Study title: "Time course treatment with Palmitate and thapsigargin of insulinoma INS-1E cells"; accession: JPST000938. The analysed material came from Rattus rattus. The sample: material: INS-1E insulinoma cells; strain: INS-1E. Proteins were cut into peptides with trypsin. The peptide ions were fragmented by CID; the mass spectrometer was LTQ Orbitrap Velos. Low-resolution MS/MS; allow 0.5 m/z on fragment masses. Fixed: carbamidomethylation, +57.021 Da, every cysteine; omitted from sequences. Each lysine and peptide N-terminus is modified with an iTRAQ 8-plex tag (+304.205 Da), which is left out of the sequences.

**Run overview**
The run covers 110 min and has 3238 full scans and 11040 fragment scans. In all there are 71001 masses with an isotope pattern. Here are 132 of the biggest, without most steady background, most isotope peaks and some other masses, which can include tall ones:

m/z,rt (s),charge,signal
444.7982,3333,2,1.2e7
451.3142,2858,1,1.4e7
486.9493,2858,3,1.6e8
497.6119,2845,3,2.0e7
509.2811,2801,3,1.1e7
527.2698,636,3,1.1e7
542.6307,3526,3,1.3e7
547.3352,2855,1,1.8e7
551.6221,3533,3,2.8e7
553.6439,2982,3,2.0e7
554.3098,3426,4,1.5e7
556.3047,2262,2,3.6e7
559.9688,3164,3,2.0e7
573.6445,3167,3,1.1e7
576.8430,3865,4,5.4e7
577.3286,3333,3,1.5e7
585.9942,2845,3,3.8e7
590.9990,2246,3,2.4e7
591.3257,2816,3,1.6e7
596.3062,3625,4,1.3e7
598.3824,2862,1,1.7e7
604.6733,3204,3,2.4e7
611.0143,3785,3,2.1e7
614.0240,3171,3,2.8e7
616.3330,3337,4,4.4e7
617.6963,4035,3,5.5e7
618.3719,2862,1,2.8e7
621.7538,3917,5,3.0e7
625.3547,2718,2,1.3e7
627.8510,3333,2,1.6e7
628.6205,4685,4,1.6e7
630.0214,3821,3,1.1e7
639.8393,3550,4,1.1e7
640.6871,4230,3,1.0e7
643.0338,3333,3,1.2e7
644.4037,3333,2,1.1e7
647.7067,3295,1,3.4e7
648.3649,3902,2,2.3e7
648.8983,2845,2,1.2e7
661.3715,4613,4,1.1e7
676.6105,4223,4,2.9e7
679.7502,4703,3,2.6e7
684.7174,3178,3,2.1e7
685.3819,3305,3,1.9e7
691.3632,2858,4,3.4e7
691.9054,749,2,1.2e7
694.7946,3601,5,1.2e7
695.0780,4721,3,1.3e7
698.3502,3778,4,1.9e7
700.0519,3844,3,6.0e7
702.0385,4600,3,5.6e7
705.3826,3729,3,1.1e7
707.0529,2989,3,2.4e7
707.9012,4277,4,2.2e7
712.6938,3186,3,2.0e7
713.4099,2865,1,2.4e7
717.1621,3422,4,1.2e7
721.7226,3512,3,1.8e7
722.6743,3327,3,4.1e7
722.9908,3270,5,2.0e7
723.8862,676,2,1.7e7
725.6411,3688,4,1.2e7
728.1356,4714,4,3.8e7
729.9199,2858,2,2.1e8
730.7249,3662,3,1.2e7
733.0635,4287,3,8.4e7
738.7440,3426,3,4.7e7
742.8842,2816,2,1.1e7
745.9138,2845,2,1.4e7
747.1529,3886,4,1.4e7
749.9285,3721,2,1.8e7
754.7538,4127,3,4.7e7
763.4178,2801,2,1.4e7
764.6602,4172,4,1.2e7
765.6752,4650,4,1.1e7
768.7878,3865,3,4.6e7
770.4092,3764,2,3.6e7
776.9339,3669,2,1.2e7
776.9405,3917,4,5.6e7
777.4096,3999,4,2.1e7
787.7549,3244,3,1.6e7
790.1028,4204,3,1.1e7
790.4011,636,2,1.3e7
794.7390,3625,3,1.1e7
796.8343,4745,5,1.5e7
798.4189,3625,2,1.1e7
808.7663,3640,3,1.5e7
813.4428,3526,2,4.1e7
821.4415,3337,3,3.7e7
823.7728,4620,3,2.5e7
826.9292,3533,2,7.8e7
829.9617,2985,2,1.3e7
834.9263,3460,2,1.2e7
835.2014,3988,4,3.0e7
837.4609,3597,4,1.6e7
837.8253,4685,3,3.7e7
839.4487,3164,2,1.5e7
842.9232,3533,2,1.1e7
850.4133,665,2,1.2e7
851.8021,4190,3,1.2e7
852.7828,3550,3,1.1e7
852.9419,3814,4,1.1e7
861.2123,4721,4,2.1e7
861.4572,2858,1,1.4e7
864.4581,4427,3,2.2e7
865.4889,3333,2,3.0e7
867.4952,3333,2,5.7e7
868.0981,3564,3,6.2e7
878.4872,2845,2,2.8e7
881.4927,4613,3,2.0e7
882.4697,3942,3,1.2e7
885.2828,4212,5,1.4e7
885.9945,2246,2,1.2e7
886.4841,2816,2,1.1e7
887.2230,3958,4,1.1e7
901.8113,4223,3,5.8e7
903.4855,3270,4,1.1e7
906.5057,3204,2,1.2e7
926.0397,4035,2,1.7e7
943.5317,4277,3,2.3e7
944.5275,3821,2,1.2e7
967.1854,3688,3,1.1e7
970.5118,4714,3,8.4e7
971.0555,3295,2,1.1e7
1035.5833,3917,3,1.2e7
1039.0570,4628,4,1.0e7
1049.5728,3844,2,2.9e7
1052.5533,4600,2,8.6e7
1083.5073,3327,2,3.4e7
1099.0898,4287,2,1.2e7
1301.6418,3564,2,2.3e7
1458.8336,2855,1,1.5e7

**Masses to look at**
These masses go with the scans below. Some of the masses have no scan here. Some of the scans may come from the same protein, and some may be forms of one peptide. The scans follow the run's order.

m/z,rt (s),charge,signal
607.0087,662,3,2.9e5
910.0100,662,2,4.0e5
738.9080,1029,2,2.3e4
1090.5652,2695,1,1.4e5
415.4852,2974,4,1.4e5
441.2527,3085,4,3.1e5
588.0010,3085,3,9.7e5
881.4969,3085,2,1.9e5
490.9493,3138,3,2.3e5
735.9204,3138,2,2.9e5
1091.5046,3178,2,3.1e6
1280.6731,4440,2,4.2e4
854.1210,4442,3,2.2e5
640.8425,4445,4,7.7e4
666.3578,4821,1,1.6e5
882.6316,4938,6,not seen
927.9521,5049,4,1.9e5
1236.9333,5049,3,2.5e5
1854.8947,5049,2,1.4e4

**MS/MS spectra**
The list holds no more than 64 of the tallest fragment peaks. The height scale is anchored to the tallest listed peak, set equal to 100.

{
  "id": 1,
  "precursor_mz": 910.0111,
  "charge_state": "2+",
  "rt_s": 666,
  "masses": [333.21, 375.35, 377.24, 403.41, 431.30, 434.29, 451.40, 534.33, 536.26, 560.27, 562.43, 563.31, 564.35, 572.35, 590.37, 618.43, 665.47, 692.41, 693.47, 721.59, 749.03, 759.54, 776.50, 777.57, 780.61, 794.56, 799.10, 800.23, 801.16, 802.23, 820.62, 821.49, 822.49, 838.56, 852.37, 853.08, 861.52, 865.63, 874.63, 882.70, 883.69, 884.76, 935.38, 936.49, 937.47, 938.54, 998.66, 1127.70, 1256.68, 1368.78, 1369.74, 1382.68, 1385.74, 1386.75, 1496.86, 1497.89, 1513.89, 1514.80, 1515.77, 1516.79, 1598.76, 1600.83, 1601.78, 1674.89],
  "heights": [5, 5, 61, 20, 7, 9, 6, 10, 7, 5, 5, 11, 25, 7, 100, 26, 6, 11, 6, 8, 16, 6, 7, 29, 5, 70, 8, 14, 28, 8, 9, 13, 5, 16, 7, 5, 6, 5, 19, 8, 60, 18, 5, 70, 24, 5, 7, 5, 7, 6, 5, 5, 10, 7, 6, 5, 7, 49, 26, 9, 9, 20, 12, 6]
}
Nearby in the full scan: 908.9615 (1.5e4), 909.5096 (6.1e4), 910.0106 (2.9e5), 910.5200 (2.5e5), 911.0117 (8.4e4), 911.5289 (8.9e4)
Fragment annotation: 936.49 [b5] | 883.69 [y2] | 564.35 [y4++] | 937.47 [b5 M+1] | 884.76 [y2 M+1] | 821.49 [b4] | 563.31 [b2] | 692.41 [b3] | 1385.74 [y6] | 434.29 [b1] | 998.66 [y3] | 1256.68 [y5] | 1386.75 [y6 M+1] | 451.40 [y1] | 865.63 [y2-H2O] | 822.49 [b4 M+1] | 1127.70 [y4]
Best match: EEEEDKK (confidence 99%)

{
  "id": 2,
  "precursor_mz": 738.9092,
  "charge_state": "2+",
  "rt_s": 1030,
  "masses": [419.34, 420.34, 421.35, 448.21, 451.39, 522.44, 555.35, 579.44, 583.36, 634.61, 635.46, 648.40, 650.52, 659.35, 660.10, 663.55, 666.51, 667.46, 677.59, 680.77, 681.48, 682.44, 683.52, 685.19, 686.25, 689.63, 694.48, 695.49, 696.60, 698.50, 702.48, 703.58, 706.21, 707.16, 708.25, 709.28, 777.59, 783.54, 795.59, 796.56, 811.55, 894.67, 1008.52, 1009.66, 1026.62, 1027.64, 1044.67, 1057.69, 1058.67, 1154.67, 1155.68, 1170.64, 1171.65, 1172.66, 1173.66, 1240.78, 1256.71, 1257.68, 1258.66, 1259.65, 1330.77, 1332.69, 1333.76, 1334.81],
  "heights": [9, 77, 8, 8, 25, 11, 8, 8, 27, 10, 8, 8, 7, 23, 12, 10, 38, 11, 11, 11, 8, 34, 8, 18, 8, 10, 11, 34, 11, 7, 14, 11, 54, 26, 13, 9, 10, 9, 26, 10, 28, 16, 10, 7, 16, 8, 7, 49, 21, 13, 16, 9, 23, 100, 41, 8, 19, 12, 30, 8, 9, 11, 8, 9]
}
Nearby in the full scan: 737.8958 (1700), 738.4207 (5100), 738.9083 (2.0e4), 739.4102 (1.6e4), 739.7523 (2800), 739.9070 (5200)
Fragment annotation: 420.34 [b1] | 1057.69 [y6] | 666.51 [y3] | 682.44 [b3] | 811.55 [b4] | 583.36 [b2] | 795.59 [y4] | 451.39 [y1] | 1058.67 [y6 M+1] | 894.67 [y5] | 1026.62 [b6] | 667.46 [y3 M+1] | 1008.52 [b6-H2O] | 796.56 [y4 M+1] | 783.54 [a4] | 421.35 [b1 M+1] | 579.44 [y2] | 1027.64 [b6 M+1] | 448.21 [y5++] | 683.52 [b3 M+1] | 555.35 [a2]
Best match: DYVESQK (confidence 99%)

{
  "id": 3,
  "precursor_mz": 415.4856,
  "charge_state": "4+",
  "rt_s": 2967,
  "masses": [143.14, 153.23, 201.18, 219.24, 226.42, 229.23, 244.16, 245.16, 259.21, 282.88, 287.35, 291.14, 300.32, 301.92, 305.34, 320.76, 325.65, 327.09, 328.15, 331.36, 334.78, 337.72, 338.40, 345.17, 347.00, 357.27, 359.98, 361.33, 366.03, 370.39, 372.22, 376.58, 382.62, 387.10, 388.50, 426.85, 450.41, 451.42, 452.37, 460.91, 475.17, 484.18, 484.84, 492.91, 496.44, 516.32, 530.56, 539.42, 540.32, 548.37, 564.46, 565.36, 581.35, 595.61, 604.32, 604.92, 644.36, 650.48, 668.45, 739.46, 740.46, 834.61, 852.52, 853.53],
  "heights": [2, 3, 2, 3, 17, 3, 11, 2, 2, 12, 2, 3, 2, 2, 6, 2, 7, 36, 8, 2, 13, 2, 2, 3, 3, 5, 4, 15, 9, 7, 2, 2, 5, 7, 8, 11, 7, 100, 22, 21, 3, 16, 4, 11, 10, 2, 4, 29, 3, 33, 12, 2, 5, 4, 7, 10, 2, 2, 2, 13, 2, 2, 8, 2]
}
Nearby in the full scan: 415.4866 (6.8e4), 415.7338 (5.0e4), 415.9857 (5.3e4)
Fragment annotation: 451.42 [y1] | 548.37 [b7++] | 539.42 [b7-H2O++] | 460.91 [y5++] | 226.42 [y1++] | 484.18 [b6++] | 361.33 [b4-H2O++] | 739.46 [b4] | 334.78 [b3++] | 564.46 [y2] | 282.88 [y2++] | 426.85 [b5++] | 496.44 [y6++] | 852.52 [b5] | 370.39 [b4++] | 581.35 [b2] | 668.45 [b3] | 565.36 [y2 M+1] | 740.46 [b4 M+1] | 650.48 [b3-H2O] | 853.53 [b5 M+1]
Best match: M(+15.99)ESALDQLK (confidence 99%)

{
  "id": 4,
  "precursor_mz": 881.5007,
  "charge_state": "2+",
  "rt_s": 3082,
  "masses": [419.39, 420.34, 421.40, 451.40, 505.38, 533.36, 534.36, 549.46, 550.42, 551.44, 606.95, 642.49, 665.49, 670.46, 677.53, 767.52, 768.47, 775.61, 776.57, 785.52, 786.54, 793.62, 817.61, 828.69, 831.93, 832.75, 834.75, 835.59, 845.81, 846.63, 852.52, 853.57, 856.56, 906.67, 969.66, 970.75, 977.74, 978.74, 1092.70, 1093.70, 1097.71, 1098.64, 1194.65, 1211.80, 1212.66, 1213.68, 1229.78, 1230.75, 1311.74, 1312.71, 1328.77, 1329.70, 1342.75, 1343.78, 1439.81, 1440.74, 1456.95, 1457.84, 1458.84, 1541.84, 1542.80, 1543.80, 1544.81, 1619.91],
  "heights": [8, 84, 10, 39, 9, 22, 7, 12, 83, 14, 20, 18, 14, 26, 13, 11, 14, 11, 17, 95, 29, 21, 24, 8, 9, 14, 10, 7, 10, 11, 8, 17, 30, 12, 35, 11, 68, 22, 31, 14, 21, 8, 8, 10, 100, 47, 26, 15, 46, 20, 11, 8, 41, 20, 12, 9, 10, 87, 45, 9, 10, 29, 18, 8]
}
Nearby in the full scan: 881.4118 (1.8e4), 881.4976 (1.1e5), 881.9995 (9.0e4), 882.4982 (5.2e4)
Fragment annotation: 1212.66 [b8] | 785.52 [b4] | 420.34 [b1] | 550.42 [y2] | 977.74 [y6] | 1213.68 [b8 M+1] | 1311.74 [b9] | 1342.75 [y9] | 451.40 [y1] | 969.66 [b6] | 1092.70 [y7] | 856.56 [b5] | 786.54 [b4 M+1] | 670.46 [b3] | 1229.78 [y8] | 533.36 [b2] | 978.74 [y6 M+1] | 793.62 [y4] | 1097.71 [b7] | 1343.78 [y9 M+1] | 1312.71 [b9 M+1] | 642.49 [a3] | 776.57 [y4-NH3] | 1230.75 [y8 M+1] | 1093.70 [y7 M+1] | 665.49 [y3] | 551.44 [y2 M+1] | 906.67 [y5] | 549.46 [b7++] | 767.52 [b4-H2O] | 775.61 [y4-H2O] | 970.75 [b6 M+1] | 421.40 [b1 M+1] | 505.38 [a2] | 1194.65 [b8-H2O] | 1098.64 [b7 M+1] | 534.36 [b2 M+1]
Best match: DLHDAIQDVK (confidence 99%)

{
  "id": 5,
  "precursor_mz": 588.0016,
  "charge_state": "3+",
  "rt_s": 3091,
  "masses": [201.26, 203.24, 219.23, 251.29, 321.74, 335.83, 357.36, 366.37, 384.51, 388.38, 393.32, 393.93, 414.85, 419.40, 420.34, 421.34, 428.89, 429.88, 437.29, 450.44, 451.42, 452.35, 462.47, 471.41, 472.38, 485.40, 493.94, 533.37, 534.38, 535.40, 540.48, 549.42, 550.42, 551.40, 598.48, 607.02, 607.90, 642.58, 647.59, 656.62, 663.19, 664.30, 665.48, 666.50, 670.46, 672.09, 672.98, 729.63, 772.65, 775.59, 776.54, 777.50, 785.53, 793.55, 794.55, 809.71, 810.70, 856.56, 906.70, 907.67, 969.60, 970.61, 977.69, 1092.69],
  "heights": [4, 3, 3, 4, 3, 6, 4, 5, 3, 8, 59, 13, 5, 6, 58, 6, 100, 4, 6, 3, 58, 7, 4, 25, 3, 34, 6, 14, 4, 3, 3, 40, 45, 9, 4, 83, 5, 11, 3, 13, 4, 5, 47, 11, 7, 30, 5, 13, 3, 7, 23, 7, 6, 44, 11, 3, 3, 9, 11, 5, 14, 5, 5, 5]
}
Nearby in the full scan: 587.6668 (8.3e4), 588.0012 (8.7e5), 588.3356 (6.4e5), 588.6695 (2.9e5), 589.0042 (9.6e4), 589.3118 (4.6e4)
Same neutral mass as scan 4, in a different charge state and at about the same time. Shared peaks include that scan's b7++, y1, y2, y3, y4, y5, y6 and y7.
Fragment annotation: 428.89 [b5++] | 607.02 [b8++] | 393.32 [b4++] | 451.42 [y1] | 420.34 [b1] | 665.48 [y3] | 550.42 [y2] | 793.55 [y4] | 549.42 [b7++] | 485.40 [b6++] | 672.09 [y9++] | 776.54 [y4-NH3] | 533.37 [b2] | 969.60 [b6] | 656.62 [b9++] | 794.55 [y4 M+1] | 642.58 [a3] | 666.50 [y3 M+1] | 906.70 [y5] | 856.56 [b5] | 551.40 [y2 M+1] | 670.46 [b3] | 452.35 [y1 M+1] | 775.59 [y4-H2O] | 777.50 [y4-NH3 M+1] | 421.34 [b1 M+1] | 335.83 [b3++] | 785.53 [b4] | 977.69 [y6] | 907.67 [y5 M+1] | 1092.69 [y7] | 970.61 [b6 M+1] | 534.38 [b2 M+1]
Best match: DLHDAIQDVK (confidence 99%)

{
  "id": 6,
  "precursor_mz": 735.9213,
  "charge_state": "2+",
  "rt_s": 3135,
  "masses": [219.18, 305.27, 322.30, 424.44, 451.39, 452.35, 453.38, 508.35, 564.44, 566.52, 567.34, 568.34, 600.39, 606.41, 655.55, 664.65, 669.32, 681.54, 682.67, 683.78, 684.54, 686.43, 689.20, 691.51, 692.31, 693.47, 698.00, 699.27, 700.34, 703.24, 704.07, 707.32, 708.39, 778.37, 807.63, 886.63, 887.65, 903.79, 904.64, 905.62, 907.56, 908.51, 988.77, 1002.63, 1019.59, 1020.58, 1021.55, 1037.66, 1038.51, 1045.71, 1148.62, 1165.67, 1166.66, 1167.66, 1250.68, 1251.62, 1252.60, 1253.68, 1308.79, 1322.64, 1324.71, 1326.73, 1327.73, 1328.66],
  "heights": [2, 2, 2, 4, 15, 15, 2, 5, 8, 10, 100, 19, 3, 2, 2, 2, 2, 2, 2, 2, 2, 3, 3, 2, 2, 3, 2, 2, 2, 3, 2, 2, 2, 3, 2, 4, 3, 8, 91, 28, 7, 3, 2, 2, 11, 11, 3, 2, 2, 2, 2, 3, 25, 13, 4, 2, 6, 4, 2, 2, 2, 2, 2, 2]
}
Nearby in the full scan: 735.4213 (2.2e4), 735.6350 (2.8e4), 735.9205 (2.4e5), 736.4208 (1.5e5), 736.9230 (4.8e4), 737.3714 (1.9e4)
Fragment annotation: 567.34 [b2] | 904.64 [y5] | 905.62 [y5 M+1] | 568.34 [b2 M+1] | 451.39 [y1] | 452.35 [b1] | 1019.59 [y6] | 1020.58 [b6] | 564.44 [y2] | 907.56 [b5] | 424.44 [a1] | 886.63 [y5-H2O] | 1021.55 [b6 M+1] | 693.47 [y3] | 778.37 [b4] | 908.51 [b5 M+1] | 453.38 [b1 M+1]
Best match: FDPNEIK (confidence 99%)

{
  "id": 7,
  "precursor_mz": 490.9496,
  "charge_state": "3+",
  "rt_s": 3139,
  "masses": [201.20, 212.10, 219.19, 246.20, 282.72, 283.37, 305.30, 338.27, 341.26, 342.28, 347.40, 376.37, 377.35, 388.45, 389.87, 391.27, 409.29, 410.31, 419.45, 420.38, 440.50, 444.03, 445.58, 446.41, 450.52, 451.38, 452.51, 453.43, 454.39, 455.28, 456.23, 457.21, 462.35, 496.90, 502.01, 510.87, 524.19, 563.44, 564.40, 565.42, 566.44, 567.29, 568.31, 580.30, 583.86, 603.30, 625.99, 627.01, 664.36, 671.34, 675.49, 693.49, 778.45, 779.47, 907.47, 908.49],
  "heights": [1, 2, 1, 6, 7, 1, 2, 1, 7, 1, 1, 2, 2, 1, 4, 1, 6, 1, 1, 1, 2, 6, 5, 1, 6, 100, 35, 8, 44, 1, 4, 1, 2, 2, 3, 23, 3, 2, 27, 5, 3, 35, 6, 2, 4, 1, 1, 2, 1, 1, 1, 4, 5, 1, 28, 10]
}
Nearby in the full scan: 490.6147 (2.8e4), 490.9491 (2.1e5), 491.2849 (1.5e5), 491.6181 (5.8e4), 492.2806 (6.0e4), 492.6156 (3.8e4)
The same neutral mass as scan 6, at another charge and at about the same time. The peaks in common include that scan's b2, b4, b5, y1, y2 and y3.
Fragment annotation: 451.38 [y1] | 454.39 [b5++] | 567.29 [b2] | 452.51 [y1 M+1] | 907.47 [b5] | 564.40 [y2] | 908.49 [b5 M+1] | 282.72 [y2++] | 568.31 [b2 M+1] | 778.45 [b4] | 565.42 [y2 M+1] | 389.87 [b4++] | 693.49 [y3] | 779.47 [b4 M+1]
Best match: FDPNEIK (confidence 99%)

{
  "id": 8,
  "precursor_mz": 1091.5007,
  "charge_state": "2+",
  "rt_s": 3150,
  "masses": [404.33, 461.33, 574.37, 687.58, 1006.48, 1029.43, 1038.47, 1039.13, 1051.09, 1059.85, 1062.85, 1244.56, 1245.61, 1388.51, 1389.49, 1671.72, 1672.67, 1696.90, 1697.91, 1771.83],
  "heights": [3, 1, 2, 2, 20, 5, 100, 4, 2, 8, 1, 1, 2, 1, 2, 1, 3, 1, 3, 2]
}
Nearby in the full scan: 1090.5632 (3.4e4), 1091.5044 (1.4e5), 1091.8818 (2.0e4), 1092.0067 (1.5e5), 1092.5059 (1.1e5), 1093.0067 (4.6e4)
Fragment annotation: 1672.67 [b13] | 404.33 [b1] | 687.58 [b4] | 574.37 [b3] | 461.33 [b2]
Best match: VGLIGSCTNSSYEDM(+31.99)GR (confidence 35%)

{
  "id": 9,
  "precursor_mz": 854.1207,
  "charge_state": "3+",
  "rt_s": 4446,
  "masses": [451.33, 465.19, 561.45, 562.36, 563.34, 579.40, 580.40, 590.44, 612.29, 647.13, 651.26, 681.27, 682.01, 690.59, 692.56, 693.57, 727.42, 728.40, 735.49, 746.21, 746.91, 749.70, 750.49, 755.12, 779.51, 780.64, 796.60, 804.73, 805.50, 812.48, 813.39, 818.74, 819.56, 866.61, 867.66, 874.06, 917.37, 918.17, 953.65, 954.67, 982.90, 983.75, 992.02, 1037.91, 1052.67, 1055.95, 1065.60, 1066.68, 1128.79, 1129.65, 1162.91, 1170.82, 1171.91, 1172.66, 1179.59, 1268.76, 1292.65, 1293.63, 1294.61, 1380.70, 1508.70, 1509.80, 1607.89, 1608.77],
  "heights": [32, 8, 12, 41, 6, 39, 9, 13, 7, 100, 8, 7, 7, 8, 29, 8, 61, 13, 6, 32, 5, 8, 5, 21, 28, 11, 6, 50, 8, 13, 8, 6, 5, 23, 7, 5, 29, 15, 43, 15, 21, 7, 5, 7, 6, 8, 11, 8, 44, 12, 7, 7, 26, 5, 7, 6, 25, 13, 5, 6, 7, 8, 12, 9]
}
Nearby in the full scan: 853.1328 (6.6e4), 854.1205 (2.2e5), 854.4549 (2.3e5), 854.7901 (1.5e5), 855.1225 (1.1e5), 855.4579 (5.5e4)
Fragment annotation: 647.13 [b8++] | 727.42 [b3] | 804.73 [b11++] | 953.65 [y6] | 579.40 [y2] | 746.21 [b10-H2O++] | 451.33 [y1] | 692.56 [y3] | 917.37 [y14++] | 779.51 [y4] | 1292.65 [b8] | 866.61 [y5] | 755.12 [b10++] | 954.67 [y6 M+1] | 590.44 [b7++] | 728.40 [b3 M+1] | 812.48 [y12++ or a4] | 1293.63 [b8 M+1] | 1607.89 [b11] | 561.45 [y2-H2O] | 780.64 [y4 M+1] | 1065.60 [b6] | 580.40 [y2 M+1] | 1608.77 [b11 M+1] | 1055.95 [b16++] | 693.57 [y3 M+1] | 1066.68 [b6 M+1] | 465.19 [b1] | 1509.80 [b10 M+1] | 690.59 [b9++] | 1508.70 [b10] | 1179.59 [b7] | 867.66 [y5 M+1] | 612.29 [b2] | 1052.67 [y7] | 1268.76 [y9]
Best match: CFDLPQNLSEVSSSLQK (confidence 99%)

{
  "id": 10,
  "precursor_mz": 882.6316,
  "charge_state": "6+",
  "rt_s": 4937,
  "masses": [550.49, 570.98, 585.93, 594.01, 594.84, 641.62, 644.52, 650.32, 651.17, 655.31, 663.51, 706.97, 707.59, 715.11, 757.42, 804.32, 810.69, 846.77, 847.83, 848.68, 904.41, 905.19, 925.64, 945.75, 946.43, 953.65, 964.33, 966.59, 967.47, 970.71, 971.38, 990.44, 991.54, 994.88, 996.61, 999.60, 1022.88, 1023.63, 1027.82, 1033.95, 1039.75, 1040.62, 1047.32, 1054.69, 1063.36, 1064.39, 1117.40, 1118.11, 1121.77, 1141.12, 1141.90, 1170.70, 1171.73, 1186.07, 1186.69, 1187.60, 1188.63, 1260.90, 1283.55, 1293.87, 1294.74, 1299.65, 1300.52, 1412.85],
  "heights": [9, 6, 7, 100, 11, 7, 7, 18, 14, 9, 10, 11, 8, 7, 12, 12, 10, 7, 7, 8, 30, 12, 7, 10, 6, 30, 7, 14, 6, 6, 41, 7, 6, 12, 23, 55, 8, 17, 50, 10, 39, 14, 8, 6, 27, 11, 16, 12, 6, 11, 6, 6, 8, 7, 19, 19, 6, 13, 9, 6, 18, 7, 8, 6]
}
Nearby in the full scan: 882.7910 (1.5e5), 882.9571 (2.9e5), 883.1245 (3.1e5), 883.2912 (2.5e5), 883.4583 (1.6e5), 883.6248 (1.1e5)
Fragment annotation: 594.01 [b8++] | 1039.75 [b7] | 1186.69 [b8] | 1040.62 [b7 M+1] | 663.51 [b4] | 550.49 [b3] | 644.52 [y5++] | 925.64 [b6] | 1299.65 [b9]
Best match: SGTIFDNFLITNDEAYAEEFGNETWGVTKAAEKQM(+15.99)K selected as M+3 (confidence 60%); or SGTIFDNFLITNDEAYAEEFGNETW(+15.99)GVTKAAEKQMK selected as M+3 (confidence 20%)
The doubt is over which residue is modified.

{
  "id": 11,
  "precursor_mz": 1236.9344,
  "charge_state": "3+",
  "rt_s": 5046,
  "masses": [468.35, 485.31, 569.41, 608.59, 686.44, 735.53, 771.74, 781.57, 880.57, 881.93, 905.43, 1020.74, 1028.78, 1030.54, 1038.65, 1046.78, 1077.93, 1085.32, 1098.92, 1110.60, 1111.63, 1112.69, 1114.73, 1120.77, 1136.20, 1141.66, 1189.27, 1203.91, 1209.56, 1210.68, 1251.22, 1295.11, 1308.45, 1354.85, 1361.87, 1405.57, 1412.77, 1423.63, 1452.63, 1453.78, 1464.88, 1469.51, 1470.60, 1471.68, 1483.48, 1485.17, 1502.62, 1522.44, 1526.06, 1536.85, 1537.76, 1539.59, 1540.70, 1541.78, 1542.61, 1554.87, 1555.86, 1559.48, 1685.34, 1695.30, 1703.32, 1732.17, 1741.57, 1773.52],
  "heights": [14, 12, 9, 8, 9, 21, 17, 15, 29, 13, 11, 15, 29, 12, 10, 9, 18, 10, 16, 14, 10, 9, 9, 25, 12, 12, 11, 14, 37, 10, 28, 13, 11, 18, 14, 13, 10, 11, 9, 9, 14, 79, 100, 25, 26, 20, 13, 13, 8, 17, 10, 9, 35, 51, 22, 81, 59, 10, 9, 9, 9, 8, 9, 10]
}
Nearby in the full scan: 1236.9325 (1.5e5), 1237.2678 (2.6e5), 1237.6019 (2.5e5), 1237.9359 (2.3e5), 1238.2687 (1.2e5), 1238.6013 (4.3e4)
Fragment annotation: 1554.87 [b13] | 1469.51 [y12] | 1555.86 [b13 M+1] | 1209.56 [y10] | 1540.70 [y13] | 1028.78 [b17++] | 880.57 [b5] | 1120.77 [b19++] | 735.53 [y12++] | 1077.93 [y18++] | 1536.85 [b13-H2O] | 781.57 [b4] | 1020.74 [b7-H2O or y17-H2O++] | 468.35 [b1] | 1464.88 [y27++] | 485.31 [y3] | 905.43 [y7] | 1412.77 [b11] | 1537.76 [b13-H2O M+1] | 1038.65 [b7] | 1085.32 [b18++] | 1453.78 [y12-NH3 M+1] | 1685.34 [b29-H2O++] | 569.41 [b2] | 1452.63 [y12-NH3]
Best match: YTIVVSATASDAAPLQYLAPYSGCSM(+15.99)GEYFR (confidence 99%)

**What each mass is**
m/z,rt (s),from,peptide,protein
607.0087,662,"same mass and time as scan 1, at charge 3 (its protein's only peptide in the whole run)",EEEEDKK,Calr (or a close relative) (rests on one peptide)
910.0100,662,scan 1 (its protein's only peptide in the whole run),EEEEDKK,Calr (or a close relative) (rests on one peptide)
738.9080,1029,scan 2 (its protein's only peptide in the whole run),DYVESQK,Rab37 (rests on one peptide)
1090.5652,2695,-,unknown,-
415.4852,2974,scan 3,M(+15.99)ESALDQLK,Taldo1
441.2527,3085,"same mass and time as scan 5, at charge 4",DLHDAIQDVK,Syne1
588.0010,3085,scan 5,DLHDAIQDVK,Syne1
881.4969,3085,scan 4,DLHDAIQDVK,Syne1
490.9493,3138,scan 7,FDPNEIK,Rpl12
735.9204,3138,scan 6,FDPNEIK,Rpl12
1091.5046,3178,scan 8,VGLIGSCTNSSYEDM(+31.99)GR (only a guess),"Aco2, if the peptide is right"
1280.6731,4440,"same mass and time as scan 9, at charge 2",CFDLPQNLSEVSSSLQK,Syne1
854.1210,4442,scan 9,CFDLPQNLSEVSSSLQK,Syne1
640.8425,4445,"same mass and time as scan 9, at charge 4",CFDLPQNLSEVSSSLQK,Syne1
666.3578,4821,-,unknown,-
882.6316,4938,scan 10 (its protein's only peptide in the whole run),SGTIFDNFLITNDEAYAEEFGNETWGVTKAAEKQM(+15.99)K selected as M+3 (uncertain),"Calr, if the peptide is right (rests on one peptide)"
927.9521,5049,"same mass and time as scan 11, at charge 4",YTIVVSATASDAAPLQYLAPYSGCSM(+15.99)GEYFR,Atp5f1a
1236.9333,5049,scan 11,YTIVVSATASDAAPLQYLAPYSGCSM(+15.99)GEYFR,Atp5f1a
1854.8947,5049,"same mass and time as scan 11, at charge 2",YTIVVSATASDAAPLQYLAPYSGCSM(+15.99)GEYFR,Atp5f1a

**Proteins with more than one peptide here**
- Scans 4, 5 and 9: 2 peptides of Spectrin repeat containing nuclear envelope protein 1 (Syne1, A0ABK0LEP2, Rattus norvegicus). These scans cover residues 1896-1905 and 3078-3094 of its 8820 residues.